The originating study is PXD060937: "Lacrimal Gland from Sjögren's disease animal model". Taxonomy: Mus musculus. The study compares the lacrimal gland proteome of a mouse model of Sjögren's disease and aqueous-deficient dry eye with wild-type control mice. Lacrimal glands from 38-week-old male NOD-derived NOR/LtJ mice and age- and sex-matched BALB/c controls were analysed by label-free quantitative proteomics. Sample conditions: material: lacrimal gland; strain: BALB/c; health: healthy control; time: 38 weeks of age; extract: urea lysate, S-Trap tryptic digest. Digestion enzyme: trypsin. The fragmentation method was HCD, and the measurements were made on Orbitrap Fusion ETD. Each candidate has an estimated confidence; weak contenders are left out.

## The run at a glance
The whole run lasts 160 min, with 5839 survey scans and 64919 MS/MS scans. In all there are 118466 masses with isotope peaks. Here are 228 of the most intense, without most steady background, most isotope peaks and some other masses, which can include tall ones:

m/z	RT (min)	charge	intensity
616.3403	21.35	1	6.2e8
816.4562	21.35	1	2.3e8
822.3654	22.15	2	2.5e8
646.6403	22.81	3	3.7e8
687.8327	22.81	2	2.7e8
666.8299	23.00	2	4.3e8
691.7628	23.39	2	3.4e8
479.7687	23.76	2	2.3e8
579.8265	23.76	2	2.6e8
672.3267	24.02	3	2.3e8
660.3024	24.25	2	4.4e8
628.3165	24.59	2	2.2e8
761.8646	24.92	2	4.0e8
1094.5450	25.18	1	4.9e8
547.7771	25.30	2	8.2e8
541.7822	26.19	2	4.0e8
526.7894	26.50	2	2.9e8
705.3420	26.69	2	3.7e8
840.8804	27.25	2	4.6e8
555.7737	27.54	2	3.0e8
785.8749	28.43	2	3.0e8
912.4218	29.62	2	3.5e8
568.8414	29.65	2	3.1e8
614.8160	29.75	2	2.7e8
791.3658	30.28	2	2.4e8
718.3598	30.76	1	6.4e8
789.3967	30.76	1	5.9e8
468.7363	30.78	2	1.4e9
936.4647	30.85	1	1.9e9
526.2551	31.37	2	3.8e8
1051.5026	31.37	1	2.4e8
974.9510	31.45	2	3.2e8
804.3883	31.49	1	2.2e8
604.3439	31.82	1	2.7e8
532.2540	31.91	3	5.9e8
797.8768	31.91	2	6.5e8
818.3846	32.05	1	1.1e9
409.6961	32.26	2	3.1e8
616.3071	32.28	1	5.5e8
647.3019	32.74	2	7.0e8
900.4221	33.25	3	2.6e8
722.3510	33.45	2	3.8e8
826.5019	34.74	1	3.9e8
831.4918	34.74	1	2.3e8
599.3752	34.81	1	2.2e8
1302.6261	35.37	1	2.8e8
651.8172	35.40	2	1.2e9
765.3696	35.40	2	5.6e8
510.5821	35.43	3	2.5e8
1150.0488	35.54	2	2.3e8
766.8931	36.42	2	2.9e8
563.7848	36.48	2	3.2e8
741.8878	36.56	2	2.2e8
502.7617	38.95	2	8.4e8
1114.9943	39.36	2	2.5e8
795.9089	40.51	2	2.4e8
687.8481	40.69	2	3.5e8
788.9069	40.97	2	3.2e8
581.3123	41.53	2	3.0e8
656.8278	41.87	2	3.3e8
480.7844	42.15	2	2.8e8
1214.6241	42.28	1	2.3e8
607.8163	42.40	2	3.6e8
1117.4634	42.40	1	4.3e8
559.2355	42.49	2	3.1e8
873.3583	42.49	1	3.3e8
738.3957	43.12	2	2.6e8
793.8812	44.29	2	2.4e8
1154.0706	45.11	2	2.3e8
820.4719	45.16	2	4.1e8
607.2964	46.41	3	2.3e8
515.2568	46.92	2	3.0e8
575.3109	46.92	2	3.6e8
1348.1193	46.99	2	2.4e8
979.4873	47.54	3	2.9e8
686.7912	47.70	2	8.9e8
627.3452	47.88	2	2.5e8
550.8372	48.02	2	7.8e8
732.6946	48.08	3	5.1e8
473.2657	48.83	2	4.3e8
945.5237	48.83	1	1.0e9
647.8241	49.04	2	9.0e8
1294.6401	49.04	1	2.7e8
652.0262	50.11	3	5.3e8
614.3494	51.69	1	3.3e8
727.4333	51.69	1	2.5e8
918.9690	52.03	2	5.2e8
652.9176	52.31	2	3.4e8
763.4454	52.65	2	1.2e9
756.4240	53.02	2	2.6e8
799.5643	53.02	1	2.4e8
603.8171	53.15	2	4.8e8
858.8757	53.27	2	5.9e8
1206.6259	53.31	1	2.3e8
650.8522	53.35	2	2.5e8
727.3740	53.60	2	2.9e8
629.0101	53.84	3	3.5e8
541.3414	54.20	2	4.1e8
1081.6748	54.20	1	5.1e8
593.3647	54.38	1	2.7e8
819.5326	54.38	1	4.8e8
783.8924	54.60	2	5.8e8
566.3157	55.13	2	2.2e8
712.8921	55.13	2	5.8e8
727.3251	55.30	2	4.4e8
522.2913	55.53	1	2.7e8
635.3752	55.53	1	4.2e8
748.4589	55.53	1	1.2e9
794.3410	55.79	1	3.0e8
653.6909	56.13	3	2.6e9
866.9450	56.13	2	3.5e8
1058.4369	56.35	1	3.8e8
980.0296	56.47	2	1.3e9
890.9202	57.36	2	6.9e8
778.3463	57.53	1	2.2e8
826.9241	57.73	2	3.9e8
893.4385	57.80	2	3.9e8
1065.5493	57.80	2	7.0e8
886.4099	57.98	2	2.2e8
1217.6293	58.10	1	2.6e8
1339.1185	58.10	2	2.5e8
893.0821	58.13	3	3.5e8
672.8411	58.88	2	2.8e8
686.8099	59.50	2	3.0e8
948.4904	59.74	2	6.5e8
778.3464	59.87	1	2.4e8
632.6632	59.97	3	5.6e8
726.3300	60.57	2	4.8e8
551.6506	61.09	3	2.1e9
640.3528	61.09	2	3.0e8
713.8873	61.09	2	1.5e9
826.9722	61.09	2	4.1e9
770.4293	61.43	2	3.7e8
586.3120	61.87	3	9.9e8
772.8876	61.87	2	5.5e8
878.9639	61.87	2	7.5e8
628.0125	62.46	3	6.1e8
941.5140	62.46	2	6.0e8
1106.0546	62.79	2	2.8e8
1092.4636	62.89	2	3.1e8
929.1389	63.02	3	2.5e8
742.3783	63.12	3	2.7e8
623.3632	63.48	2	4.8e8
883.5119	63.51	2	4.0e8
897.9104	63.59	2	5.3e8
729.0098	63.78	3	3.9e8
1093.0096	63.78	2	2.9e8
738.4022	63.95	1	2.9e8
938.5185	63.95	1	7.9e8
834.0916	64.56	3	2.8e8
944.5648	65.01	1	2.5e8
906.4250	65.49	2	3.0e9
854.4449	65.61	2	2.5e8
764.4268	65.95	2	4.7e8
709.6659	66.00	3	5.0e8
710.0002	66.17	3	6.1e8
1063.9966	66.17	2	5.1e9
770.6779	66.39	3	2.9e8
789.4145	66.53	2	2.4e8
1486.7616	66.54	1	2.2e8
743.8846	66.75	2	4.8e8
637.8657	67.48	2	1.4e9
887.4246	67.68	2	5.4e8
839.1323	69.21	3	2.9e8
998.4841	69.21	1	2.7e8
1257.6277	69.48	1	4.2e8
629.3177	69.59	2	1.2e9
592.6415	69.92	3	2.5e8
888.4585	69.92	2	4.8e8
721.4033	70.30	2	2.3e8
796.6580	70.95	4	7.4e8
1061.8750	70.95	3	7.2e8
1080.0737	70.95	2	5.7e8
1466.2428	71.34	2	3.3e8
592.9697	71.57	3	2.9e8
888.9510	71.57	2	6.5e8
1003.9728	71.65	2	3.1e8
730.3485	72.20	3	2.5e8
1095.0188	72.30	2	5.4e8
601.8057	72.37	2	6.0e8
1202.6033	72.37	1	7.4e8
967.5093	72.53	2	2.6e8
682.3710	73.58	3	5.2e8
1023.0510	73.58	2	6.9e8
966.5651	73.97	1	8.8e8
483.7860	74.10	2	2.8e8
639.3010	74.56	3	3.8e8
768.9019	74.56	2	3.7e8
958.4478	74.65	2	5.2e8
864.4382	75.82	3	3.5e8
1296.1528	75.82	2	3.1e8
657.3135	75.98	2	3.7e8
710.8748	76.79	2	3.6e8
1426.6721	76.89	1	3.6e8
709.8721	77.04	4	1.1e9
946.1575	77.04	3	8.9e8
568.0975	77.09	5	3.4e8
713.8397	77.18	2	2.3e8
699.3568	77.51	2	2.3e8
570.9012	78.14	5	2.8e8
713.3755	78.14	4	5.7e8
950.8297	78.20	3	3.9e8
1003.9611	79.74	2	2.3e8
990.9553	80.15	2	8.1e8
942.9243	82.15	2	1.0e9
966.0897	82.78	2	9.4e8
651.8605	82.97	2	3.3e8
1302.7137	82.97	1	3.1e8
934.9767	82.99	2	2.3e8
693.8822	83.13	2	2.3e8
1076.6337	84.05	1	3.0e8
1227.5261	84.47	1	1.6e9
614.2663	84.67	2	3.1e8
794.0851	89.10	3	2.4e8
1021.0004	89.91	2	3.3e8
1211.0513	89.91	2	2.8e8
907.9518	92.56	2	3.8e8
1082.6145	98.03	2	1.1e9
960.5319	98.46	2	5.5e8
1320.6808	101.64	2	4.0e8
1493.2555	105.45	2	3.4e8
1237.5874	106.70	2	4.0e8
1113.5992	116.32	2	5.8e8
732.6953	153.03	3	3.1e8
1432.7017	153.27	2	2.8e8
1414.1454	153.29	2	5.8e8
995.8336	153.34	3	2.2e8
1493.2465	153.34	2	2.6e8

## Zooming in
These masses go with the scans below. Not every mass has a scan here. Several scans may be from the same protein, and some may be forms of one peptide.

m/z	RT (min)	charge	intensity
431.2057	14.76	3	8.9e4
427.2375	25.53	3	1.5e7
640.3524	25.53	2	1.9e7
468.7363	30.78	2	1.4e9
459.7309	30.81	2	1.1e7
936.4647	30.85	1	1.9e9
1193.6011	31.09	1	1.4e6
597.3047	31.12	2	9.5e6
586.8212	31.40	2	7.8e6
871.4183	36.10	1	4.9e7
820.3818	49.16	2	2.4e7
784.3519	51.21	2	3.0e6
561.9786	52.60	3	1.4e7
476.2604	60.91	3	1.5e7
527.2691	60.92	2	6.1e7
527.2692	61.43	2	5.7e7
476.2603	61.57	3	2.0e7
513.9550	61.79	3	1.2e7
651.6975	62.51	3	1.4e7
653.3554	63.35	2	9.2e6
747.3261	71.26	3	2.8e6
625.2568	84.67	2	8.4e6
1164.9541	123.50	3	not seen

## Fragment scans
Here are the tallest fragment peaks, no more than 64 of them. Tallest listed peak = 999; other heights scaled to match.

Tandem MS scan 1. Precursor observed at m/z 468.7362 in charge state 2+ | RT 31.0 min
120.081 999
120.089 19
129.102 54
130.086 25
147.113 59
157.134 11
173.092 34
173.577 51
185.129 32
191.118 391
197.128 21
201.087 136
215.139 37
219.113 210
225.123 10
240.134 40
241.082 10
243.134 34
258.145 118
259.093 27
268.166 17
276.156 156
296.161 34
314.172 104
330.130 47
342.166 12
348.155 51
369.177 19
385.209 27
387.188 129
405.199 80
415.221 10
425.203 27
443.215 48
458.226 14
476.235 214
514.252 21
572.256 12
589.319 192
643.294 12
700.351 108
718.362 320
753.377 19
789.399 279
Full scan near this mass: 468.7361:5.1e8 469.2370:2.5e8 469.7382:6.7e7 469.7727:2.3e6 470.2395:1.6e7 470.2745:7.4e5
Peaks accounted for:
147.113	y1
276.156	y2
405.199	y3
476.235	y4
589.319	y5
718.362	y6
789.399	y7
219.113	b2
348.155	b3
129.102	y1-H2O
130.086	y1-NH3
258.145	y2-H2O
387.188	y3-H2O
458.226	y4-H2O
700.351	y6-H2O
191.118	a2
157.134	int LA-CO
173.092	int AE-CO
185.129	int LA
201.087	int AE
215.139	int EL-CO
225.123	int EL-H2O
241.082	int EE-H2O
243.134	int EL
259.093	int EE
296.161	int AEL-H2O
314.172	int AEL
330.130	int AEE
385.209	int AELA
443.215	int ELAE
120.081	imm. F
Putative peptide: FAELAEEK (confidence 99%)

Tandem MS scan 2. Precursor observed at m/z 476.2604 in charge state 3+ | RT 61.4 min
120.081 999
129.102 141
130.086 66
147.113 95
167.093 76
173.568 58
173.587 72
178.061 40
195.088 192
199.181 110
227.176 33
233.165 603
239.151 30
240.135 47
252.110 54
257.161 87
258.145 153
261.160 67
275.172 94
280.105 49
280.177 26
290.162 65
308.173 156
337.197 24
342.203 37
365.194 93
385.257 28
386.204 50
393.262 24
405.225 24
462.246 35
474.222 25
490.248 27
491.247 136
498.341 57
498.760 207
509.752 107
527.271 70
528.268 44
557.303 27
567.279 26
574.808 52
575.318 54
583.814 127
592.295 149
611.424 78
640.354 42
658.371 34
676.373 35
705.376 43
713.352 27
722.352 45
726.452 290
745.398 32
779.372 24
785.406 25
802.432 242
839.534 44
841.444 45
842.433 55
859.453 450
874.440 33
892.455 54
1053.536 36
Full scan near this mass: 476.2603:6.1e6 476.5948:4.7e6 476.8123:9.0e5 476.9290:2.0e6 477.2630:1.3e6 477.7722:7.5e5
Peaks accounted for:
147.113	y1
275.172	y2
491.247	y4
592.295	y5
705.376	y6
802.432	y7
859.453	y8
498.760	y9++
1053.536	y10
527.271	y10++
583.814	y11++
640.354	y12++
261.160	b2
129.102	y1-H2O
130.086	y1-NH3
257.161	y2-H2O
258.145	y2-NH3
386.204	y3-H2O
474.222	y4-NH3
785.406	y7-NH3
841.444	y8-H2O
842.433	y8-NH3
490.248	y9-NH3++
574.808	y11-H2O++
233.165	a2
167.093	int GH-CO
195.088	int GH
199.181	int IL-CO
227.176	int IL
252.110	int GHG
308.173	int LGH
365.194	int LGHG
405.225	int HGPL
528.268	int PLTSE
120.081	imm. F
Putative peptide: FILGHGPLTSEQK (confidence 99%)

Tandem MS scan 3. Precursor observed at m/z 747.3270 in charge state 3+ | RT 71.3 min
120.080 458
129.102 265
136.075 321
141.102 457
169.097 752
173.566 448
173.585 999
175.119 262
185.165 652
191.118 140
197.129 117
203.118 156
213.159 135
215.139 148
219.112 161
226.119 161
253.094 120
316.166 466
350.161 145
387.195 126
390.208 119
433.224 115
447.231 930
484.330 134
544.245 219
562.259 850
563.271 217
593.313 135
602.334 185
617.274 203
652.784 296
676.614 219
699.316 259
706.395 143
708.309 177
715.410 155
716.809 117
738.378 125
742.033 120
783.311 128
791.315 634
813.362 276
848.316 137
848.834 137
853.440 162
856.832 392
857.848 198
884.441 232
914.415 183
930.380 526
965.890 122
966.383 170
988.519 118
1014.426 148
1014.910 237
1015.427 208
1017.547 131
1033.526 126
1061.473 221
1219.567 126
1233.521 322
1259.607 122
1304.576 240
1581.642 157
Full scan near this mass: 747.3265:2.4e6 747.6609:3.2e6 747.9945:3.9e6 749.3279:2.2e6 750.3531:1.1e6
Peaks accounted for:
175.119	y1
390.208	y4
447.231	y5
562.259	y6
699.316	y7
350.161	y7++
813.362	y8
914.415	y9
1061.473	y10
1233.521	y12
617.274	y12++
1304.576	y13
652.784	y13++
716.809	y14++
1581.642	y15
791.315	y15++
856.832	y16++
930.380	y17++
965.890	y18++
1014.426	y19++
676.614	y19+++
213.159	b2
544.245	y6-H2O
708.309	y14-NH3++
848.316	y16-NH3++
185.165	a2
141.102	int PA-CO
169.097	int PA
191.118	int AF-CO
219.112	int AF
253.094	int HN(deam)
316.166	int PAF
120.080	imm. F
966.383	y18++ iso1
Putative peptide: VIPAFMC(mmts)QAGDFTNHN(deam)GTGGR (confidence 99%)

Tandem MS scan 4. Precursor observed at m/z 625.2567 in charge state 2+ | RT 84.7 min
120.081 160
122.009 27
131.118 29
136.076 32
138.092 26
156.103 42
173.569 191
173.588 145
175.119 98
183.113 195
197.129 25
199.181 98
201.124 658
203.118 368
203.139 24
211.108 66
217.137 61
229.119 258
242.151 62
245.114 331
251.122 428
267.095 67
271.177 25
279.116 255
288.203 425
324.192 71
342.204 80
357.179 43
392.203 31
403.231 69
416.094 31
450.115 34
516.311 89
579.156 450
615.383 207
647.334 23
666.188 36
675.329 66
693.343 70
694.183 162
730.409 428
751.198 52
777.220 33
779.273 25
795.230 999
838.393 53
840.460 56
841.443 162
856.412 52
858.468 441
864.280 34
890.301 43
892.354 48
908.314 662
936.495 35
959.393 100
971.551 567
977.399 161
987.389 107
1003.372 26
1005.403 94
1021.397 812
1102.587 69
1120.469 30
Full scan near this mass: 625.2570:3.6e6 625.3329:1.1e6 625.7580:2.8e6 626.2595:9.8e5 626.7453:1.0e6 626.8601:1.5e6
Peaks accounted for:
245.114	y2
694.183	y5
795.230	y6
908.314	y7
1021.397	y8
1120.469	y9
229.119	b2
342.204	b3
693.343	b6
856.412	b7
1005.403	b8
777.220	y6-H2O
890.301	y7-H2O
211.108	b2-H2O
324.192	b3-H2O
675.329	b6-H2O
838.393	b7-H2O
987.389	b8-H2O
201.124	a2
136.076	imm. Y
Putative peptide: EVLITDYC(mmts)PE + a sodium ion in place of a proton (+21.982 Da) (site open) (confidence 90%)

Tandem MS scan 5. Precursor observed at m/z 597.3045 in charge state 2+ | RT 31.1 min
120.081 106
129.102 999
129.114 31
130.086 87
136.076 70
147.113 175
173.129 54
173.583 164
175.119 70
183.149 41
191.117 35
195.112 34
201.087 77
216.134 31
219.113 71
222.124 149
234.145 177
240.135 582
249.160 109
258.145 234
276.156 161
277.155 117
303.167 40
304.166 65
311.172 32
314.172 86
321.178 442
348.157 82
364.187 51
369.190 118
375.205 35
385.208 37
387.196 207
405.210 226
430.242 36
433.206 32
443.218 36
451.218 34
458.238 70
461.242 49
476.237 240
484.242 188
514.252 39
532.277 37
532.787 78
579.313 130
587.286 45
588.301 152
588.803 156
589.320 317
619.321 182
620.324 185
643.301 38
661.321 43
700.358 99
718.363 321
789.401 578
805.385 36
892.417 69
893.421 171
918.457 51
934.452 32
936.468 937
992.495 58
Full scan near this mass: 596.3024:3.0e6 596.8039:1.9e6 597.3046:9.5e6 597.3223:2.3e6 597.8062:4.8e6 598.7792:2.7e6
Relative to scan 1, the neutral mass is about 257.14 Da heavier. Recurring here: that scan's y1, y2, y4 and y5.
Peaks accounted for:
147.113	y1
276.156	y2
476.237	y4
589.320	y5
936.468	y8
532.787	y9++
258.145	b2
405.210	b3
918.457	b8
129.102	y1-H2O
130.086	y1-NH3
240.135	b2-H2O
458.238	b4-H2O
587.286	b5-H2O
451.218	b8-NH3++
588.301	parent-H2O++
191.117	int FA-CO
201.087	int AE
219.113	int FA
314.172	int AEL
348.157	int FAE
385.208	int AELA
443.218	int ELAE
461.242	int FAEL
120.081	imm. F
588.803	parent-H2O++ iso1
Putative peptide: EKFAELAEEK (confidence 99%)

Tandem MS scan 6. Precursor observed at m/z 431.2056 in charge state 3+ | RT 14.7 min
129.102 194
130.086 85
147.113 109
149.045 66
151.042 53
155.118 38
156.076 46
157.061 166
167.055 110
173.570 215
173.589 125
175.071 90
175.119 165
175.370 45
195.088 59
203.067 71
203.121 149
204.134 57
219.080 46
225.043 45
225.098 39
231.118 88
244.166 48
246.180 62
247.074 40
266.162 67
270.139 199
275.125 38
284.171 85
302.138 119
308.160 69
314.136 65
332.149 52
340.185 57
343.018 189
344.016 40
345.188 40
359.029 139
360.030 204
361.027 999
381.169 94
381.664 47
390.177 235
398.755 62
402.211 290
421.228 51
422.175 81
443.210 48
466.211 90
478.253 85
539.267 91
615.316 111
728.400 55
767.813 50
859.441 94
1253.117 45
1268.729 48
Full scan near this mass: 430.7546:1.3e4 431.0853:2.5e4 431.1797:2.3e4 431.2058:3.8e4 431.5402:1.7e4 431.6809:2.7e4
Peaks accounted for:
147.113	y1
284.171	y2
421.228	y3
478.253	y4
615.316	y5
308.160	y5++
728.400	y6
859.441	y7
203.067	b2
129.102	y1-H2O
130.086	y1-NH3
266.162	y2-H2O
231.118	y4-NH3++
175.071	a2
Putative peptide: SDMVMIHGHHK (confidence 99%)

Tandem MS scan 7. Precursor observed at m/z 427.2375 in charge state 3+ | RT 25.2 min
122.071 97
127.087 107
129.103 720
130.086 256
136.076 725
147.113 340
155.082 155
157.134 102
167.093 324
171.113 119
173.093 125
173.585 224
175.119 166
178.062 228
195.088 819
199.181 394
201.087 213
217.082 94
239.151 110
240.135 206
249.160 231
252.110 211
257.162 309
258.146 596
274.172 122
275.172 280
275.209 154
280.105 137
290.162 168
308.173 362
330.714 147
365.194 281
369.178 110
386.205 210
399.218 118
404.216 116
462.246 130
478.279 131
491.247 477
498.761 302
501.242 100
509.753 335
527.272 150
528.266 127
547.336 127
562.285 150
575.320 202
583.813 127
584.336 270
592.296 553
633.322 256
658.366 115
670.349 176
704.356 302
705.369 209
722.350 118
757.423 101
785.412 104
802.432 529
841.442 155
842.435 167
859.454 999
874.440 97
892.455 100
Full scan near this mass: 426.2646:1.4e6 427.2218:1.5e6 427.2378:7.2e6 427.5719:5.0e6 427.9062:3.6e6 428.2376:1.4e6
Against scan 2, this peptide measures about 147.07 Da lighter. Recurring here: scan 2's y2, y4, y5, y7, y8, y9++, y10++ and y11++.
Peaks accounted for:
147.113	y1
275.172	y2
404.216	y3
491.247	y4
592.296	y5
802.432	y7
859.454	y8
498.761	y9++
527.272	y10++
583.813	y11++
478.279	b5
129.103	y1-H2O
130.086	y1-NH3
257.162	y2-H2O
258.146	y2-NH3
386.205	y3-H2O
785.412	y7-NH3
841.442	y8-H2O
842.435	y8-NH3
199.181	a2
127.087	int GP-CO
155.082	int GP
167.093	int GH-CO
171.113	int LG
195.088	int GH
217.082	int SE
252.110	int GHG
308.173	int LGH
365.194	int LGHG
528.266	int PLTSE
Putative peptide: ILGHGPLTSEQK (confidence 99%)

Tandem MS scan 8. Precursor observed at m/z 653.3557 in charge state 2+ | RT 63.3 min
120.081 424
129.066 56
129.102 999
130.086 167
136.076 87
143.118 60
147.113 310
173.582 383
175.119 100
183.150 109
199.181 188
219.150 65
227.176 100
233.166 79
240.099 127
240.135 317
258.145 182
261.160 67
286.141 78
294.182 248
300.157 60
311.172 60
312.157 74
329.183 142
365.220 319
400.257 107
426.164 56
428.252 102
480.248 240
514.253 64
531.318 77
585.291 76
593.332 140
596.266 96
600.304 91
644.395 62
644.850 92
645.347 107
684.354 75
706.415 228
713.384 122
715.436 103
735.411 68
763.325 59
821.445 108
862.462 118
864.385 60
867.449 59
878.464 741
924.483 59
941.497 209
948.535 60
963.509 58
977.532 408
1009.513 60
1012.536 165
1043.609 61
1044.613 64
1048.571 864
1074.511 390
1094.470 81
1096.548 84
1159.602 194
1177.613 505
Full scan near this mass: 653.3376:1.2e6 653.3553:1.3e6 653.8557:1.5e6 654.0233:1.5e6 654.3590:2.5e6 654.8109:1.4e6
Peaks accounted for:
147.113	y1
294.182	y2
365.220	y3
480.248	y4
593.332	y5
706.415	y6
821.445	y7
878.464	y8
977.532	y9
1048.571	y10
1177.613	y11
258.145	b2
329.183	b3
428.252	b4
600.304	b6
713.384	b7
941.497	b9
1012.536	b10
1159.602	b11
129.102	y1-H2O
130.086	y1-NH3
240.135	b2-H2O
311.172	b3-H2O
312.157	b3-NH3
400.257	a4
644.850	parent-NH3++
199.181	int LL-CO
227.176	int LL
286.141	int GDL
300.157	int EAV
120.081	imm. F
645.347	parent-NH3++ iso1
Putative peptide: KEAVGDLLDAFK (confidence 99%)

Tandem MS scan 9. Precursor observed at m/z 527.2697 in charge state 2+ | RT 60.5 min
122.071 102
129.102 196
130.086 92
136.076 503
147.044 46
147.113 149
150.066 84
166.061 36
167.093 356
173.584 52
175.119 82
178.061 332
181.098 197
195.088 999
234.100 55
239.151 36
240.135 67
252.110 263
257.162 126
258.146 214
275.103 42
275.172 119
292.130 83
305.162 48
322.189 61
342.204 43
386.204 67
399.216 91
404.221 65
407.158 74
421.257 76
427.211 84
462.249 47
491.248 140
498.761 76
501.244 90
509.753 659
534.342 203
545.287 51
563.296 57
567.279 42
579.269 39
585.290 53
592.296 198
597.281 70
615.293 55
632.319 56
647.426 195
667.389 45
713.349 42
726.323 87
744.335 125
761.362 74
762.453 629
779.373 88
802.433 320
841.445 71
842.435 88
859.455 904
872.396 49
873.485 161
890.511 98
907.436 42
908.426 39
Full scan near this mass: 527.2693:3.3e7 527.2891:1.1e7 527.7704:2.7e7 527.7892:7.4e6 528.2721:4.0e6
Against scan 7, this peptide measures about 226.17 Da lighter. Shared peaks include that scan's y1, y2, y4, y5, y7, y8 and y9++. Moved by the same mass: that scan's b5 to 252.110 (b3 here).
Peaks accounted for:
147.113	y1
275.172	y2
491.248	y4
592.296	y5
802.433	y7
859.455	y8
498.761	y9++
195.088	b2
252.110	b3
462.249	b5
563.296	b6
779.373	b8
907.436	b9
129.102	y1-H2O
130.086	y1-NH3
257.162	y2-H2O
258.146	y2-NH3
386.204	y3-H2O
841.445	y8-H2O
842.435	y8-NH3
234.100	b3-H2O
545.287	b6-H2O
632.319	b7-H2O
761.362	b8-H2O
167.093	a2
Putative peptide: GHGPLTSEQK (confidence 99%)

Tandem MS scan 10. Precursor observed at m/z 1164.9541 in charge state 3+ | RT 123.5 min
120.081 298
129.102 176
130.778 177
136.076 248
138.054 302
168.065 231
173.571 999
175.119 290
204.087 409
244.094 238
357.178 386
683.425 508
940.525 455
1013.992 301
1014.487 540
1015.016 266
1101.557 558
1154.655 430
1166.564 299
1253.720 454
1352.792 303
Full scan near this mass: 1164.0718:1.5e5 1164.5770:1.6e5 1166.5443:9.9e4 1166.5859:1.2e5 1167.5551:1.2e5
Peaks accounted for:
175.119	y1
683.425	y6
940.525	y8
1154.655	y10
1253.720	y11
1352.792	y12
1013.992	b17++
136.076	imm. Y
1014.487	b17++ iso1
Putative peptide: YLC(mmts)DEQKELQALYALQALVVTLEQPANLLR picked at isotope +1 (confidence 60%) or none of these (confidence 40%)

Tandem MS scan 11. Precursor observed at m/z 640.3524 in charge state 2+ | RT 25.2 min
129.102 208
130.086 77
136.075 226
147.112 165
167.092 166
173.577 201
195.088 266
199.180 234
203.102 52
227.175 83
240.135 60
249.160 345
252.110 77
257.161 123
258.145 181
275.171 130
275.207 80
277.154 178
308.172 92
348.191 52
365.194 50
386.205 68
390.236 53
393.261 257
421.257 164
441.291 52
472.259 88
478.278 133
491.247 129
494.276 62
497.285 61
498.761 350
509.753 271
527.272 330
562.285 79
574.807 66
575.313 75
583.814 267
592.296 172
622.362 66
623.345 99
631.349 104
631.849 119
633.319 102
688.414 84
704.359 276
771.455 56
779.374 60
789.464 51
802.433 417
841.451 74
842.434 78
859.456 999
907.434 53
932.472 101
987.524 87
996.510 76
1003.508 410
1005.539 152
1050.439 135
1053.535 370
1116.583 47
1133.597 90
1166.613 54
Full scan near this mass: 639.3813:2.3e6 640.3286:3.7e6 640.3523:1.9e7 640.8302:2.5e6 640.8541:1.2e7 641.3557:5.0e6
Same neutral mass as scan 7, at another charge and at about the same time. Shared peaks include scan 7's y2, y4, y5, y7, y8, y9++, y10++ and y11++.
Peaks accounted for:
147.112	y1
275.171	y2
491.247	y4
592.296	y5
802.433	y7
859.456	y8
996.510	y9
498.761	y9++
1053.535	y10
527.272	y10++
1166.613	y11
583.814	y11++
227.175	b2
421.257	b4
478.278	b5
688.414	b7
789.464	b8
1005.539	b10
1133.597	b11
129.102	y1-H2O
130.086	y1-NH3
257.161	y2-H2O
258.145	y2-NH3
386.205	y3-H2O
841.451	y8-H2O
842.434	y8-NH3
574.807	y11-H2O++
771.455	b8-H2O
987.524	b10-H2O
199.180	a2
393.261	a4
631.349	parent-H2O++
167.092	int GH-CO
195.088	int GH
252.110	int GHG
308.172	int LGH
365.194	int LGHG
575.313	y11-H2O++ iso1
631.849	parent-H2O++ iso1
Putative peptide: ILGHGPLTSEQK (confidence 99%)

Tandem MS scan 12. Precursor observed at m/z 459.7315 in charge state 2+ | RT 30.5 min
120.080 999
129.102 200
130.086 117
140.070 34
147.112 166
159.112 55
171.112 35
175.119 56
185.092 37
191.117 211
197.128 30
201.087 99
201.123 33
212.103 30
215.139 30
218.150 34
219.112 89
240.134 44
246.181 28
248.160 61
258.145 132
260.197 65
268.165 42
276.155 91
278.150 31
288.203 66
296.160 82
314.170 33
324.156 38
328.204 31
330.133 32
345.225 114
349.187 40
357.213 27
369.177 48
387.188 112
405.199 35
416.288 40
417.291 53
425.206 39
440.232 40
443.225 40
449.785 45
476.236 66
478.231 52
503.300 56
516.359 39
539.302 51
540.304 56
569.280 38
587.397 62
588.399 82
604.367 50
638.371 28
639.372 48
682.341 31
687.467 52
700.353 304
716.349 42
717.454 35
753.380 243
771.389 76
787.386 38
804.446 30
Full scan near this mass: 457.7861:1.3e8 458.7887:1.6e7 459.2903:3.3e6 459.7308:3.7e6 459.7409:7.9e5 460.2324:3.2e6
Compared with scan 1, this peptide measures about 18.01 Da lighter. The peaks in common include that scan's b2, y1, y2, y3 and y4. Moved by the same mass: scan 1's y6 to 700.353, y7 to 771.389.
Peaks accounted for:
147.112	y1
276.155	y2
405.199	y3
476.236	y4
700.353	y6
771.389	y7
219.112	b2
443.225	b4
129.102	y1-H2O
130.086	y1-NH3
258.145	y2-H2O
387.188	y3-H2O
682.341	y6-H2O
753.380	y7-H2O
191.117	a2
201.087	int AE
278.150	int AE(-h2o)L-H2O
296.160	int AE(-h2o)L
314.170	int LAE
425.206	int E(-h2o)LAE
120.080	imm. F
Putative peptide: FAE(-h2o)LAEEK (confidence 80%) or none of these (confidence 20%)

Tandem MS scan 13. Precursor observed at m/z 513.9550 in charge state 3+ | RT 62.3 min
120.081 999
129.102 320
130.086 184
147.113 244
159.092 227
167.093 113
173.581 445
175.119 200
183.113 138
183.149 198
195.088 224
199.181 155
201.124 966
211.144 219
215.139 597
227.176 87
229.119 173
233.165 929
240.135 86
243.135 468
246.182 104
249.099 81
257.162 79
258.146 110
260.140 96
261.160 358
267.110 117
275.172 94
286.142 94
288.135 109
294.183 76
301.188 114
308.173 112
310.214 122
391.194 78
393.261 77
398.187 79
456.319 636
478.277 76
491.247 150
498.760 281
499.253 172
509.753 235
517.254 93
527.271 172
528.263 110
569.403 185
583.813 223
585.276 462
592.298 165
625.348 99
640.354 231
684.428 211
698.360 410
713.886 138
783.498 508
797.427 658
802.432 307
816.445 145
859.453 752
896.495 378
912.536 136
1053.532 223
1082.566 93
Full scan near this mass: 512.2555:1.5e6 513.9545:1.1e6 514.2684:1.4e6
Compared with scan 2, the neutral mass is about 113.08 Da heavier. Shared peaks include scan 2's y5, y7, y8, y9++, y10, y10++, y11++ and y12++.
Peaks accounted for:
147.113	y1
275.172	y2
491.247	y4
592.298	y5
802.432	y7
859.453	y8
498.760	y9++
1053.532	y10
527.271	y10++
583.813	y11++
640.354	y12++
713.886	y13++
261.160	b2
129.102	y1-H2O
130.086	y1-NH3
257.162	y2-H2O
258.146	y2-NH3
288.135	y5-NH3++
233.165	a2
308.173	int LGH
120.081	imm. F
Putative peptide: LFILGHGPLTSEQK (confidence 99%)

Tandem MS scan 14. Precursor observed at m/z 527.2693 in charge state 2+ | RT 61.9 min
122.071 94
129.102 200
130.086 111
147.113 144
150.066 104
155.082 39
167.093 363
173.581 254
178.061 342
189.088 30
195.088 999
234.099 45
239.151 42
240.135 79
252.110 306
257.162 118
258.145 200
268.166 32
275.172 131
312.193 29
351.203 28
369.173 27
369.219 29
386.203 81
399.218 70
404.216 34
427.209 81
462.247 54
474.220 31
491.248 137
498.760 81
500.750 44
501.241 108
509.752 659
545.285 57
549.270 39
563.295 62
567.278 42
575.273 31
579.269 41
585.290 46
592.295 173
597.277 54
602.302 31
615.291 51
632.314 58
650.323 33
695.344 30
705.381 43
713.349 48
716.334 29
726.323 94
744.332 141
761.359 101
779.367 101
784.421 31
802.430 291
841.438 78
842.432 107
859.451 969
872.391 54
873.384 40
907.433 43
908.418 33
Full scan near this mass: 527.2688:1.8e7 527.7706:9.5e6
Same precursor as scan 9. Recurring here: that scan's b9, y1, y2, y4, y5, y7, y8 and y9++.
Peaks accounted for:
147.113	y1
275.172	y2
404.216	y3
491.248	y4
592.295	y5
705.381	y6
802.430	y7
859.451	y8
498.760	y9++
195.088	b2
252.110	b3
462.247	b5
563.295	b6
650.323	b7
779.367	b8
907.433	b9
129.102	y1-H2O
130.086	y1-NH3
257.162	y2-H2O
258.145	y2-NH3
386.203	y3-H2O
474.220	y4-NH3
575.273	y5-NH3
784.421	y7-H2O
841.438	y8-H2O
842.432	y8-NH3
234.099	b3-H2O
545.285	b6-H2O
632.314	b7-H2O
761.359	b8-H2O
167.093	a2
155.082	int GP
189.088	int TS
268.166	int GPL
312.193	int PLT
Putative peptide: GHGPLTSEQK (confidence 99%)

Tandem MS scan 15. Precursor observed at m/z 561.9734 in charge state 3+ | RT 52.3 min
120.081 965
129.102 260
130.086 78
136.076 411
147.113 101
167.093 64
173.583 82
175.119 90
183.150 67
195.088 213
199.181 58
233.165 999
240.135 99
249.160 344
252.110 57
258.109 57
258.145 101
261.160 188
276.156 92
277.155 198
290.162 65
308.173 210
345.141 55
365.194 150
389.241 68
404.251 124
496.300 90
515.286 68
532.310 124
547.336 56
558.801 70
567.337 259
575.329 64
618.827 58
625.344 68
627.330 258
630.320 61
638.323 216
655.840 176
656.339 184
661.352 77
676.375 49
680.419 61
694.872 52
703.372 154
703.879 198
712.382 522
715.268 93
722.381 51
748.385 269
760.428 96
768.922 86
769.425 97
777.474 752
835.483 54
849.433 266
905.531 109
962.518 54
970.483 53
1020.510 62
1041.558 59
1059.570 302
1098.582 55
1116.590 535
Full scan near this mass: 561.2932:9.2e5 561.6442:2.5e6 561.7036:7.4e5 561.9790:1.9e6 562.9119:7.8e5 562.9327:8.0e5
Compared with scan 2, the neutral mass is about 257.14 Da heavier. The peaks in common include that scan's b2 and y1. Shifted by that mass: scan 2's y2 to 532.310 (y4 here), y4 to 748.385 (y6 here), y5 to 849.433 (y7 here), y6 to 962.518 (y8 here), y7 to 1059.570 (y9 here).
Peaks accounted for:
147.113	y1
276.156	y2
404.251	y3
532.310	y4
661.352	y5
748.385	y6
849.433	y7
962.518	y8
1059.570	y9
1116.590	y10
558.801	y10++
627.330	y11++
655.840	y12++
712.382	y13++
768.922	y14++
261.160	b2
625.344	b6
835.483	b8
129.102	y1-H2O
130.086	y1-NH3
258.145	y2-H2O
515.286	y4-NH3
1041.558	y9-H2O
1098.582	y10-H2O
703.372	y13-H2O++
233.165	a2
167.093	int GH-CO
195.088	int GH
252.110	int GHG
258.109	int EQ
308.173	int LGH
345.141	int SEQ
365.194	int LGHG
120.081	imm. F
656.339	y12++ iso1
703.879	y13-H2O++ iso1
769.425	y14++ iso1
Putative peptide: FILGHGPLTSEQKEK (confidence 99%)

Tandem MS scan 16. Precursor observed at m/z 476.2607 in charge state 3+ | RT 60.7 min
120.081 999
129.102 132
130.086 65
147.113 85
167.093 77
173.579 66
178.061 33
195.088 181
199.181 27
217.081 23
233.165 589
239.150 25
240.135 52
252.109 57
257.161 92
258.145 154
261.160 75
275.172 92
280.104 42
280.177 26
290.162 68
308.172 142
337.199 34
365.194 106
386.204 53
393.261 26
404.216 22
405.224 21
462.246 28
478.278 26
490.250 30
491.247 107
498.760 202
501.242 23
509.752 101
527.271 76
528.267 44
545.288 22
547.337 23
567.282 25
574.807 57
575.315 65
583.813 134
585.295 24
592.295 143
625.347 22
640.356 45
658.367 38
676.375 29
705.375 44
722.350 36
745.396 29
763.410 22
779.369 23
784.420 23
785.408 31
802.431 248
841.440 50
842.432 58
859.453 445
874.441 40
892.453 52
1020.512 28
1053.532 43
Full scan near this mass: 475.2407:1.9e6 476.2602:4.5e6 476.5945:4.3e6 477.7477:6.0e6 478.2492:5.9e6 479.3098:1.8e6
Same precursor as scan 2. Shared peaks include scan 2's y6, y7, y8, y9++, y10, y10++, y11++ and y12++.
Peaks accounted for:
147.113	y1
275.172	y2
404.216	y3
491.247	y4
592.295	y5
705.375	y6
802.431	y7
859.453	y8
498.760	y9++
1053.532	y10
527.271	y10++
583.813	y11++
640.356	y12++
261.160	b2
625.347	b6
129.102	y1-H2O
130.086	y1-NH3
257.161	y2-H2O
258.145	y2-NH3
386.204	y3-H2O
784.420	y7-H2O
785.408	y7-NH3
841.440	y8-H2O
842.432	y8-NH3
490.250	y9-NH3++
574.807	y11-H2O++
233.165	a2
167.093	int GH-CO
195.088	int GH
217.081	int SE
252.109	int GHG
308.172	int LGH
365.194	int LGHG
405.224	int HGPL
528.267	int PLTSE
120.081	imm. F
Putative peptide: FILGHGPLTSEQK (confidence 99%)

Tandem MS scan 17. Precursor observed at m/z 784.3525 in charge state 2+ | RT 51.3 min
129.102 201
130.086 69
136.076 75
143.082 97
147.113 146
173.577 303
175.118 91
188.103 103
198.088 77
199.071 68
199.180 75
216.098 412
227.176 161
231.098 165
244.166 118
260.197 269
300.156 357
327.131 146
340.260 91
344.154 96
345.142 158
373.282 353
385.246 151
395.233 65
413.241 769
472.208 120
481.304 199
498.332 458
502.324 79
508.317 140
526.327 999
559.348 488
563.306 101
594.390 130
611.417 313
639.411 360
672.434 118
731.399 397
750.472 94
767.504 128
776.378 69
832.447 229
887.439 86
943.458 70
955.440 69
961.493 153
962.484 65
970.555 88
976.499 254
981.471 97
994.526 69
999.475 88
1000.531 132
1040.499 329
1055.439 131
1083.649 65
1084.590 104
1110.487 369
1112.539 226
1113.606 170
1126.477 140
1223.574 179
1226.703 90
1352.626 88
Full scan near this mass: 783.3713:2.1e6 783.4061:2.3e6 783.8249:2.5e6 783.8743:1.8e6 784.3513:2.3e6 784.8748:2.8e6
Peaks accounted for:
147.113	y1
260.197	y2
563.306	y5
731.399	y7
832.447	y8
961.493	y9
1110.487	y10
1223.574	y11
1352.626	y12
216.098	b2
345.142	b3
129.102	y1-H2O
130.086	y1-NH3
198.088	b2-H2O
199.071	b2-NH3
327.131	b3-H2O
188.103	a2
472.208	int PATSD
Putative peptide: NTELC(mmts)ETPATSDIK (confidence 99%)

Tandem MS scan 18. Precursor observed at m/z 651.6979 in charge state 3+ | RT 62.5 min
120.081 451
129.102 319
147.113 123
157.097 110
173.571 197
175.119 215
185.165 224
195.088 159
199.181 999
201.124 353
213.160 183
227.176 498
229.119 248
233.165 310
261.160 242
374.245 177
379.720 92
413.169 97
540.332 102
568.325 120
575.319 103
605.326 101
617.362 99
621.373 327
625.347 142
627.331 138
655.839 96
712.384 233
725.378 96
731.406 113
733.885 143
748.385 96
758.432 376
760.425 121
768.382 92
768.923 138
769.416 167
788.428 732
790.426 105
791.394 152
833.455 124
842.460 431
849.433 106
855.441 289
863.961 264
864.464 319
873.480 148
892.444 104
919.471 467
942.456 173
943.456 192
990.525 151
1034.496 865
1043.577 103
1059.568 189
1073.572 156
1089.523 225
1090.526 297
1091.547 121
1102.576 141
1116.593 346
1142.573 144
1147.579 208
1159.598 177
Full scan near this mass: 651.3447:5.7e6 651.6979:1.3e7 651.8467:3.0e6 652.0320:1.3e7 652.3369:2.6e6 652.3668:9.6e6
Peaks accounted for: -
Putative peptide: no confident match

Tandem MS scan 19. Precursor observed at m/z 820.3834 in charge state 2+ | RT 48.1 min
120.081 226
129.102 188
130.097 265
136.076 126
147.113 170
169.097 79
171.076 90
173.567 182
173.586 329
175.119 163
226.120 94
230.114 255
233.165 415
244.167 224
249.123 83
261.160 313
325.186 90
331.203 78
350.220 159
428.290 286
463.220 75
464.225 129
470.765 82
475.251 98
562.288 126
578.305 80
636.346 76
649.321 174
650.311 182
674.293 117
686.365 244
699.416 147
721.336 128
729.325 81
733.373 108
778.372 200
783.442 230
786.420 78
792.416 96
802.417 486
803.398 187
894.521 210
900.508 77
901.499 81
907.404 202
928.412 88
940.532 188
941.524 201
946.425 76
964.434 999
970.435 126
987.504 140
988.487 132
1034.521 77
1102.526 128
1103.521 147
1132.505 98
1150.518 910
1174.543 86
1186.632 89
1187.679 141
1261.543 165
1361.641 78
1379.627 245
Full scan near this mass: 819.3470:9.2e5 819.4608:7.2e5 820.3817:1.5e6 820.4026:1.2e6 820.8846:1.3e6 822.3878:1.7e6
Peaks accounted for:
147.113	y1
244.167	y2
331.203	y3
475.251	y5
562.288	y6
649.321	y7
778.372	y8
907.404	y9
964.434	y10
1150.518	y11
1379.627	y13
261.160	b2
733.373	b6
129.102	y1-H2O
946.425	y10-H2O
1132.505	y11-H2O
1261.543	y12-NH3
233.165	a2
230.114	int TQ
120.081	imm. F
Putative peptide: FITQWGEESSGSSPK (confidence 99%)

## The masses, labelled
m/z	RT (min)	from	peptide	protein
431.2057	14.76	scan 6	SDMVMIHGHHK	Pam
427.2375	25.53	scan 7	ILGHGPLTSEQK	Obp1a
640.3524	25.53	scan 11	ILGHGPLTSEQK	Obp1a
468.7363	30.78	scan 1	FAELAEEK	Obp1a
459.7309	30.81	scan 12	FAE(-h2o)LAEEK (uncertain)	Obp1a, if the peptide is right
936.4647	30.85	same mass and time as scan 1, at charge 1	FAELAEEK	Obp1a
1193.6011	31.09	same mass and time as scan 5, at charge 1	EKFAELAEEK	Obp1a
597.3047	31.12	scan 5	EKFAELAEEK	Obp1a
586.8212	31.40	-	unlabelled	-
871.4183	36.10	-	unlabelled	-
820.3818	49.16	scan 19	FITQWGEESSGSSPK	Pam
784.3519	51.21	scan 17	NTELC(mmts)ETPATSDIK	Ubxn4
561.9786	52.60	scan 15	FILGHGPLTSEQKEK	Obp1a
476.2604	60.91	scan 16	FILGHGPLTSEQK	Obp1a
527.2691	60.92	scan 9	GHGPLTSEQK	Obp1a
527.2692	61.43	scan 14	GHGPLTSEQK	Obp1a
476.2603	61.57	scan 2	FILGHGPLTSEQK	Obp1a
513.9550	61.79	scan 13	LFILGHGPLTSEQK	Obp1a
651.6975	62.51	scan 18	unlabelled	-
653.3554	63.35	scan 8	KEAVGDLLDAFK	Eif4g1
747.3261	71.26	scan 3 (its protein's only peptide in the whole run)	VIPAFMC(mmts)QAGDFTNHN(deam)GTGGR	Ppif (rests on one peptide)
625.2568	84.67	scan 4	EVLITDYC(mmts)PE with a sodium ion in place of a proton (+21.982 Da); the site is not settled	Obp1a
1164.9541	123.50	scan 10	YLC(mmts)DEQKELQALYALQALVVTLEQPANLLR picked at isotope +1 (uncertain)	Eif4g1, if the peptide is right

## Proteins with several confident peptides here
- Scans 1, 2, 4, 5, 7, 9, 11, 13, 14, 15 and 16: 8 peptides of Odorant-binding protein 1a (Obp1a, Q9D3H2). These scans cover residues 122-145 and 154-163 of its 163 residues. Scan 12 may belong here too.
- Scans 6 and 19: 2 peptides of Peptidyl-glycine alpha-amidating monooxygenase (Pam, P97467). These scans cover residues 357-367 and 668-682 of its 979 residues.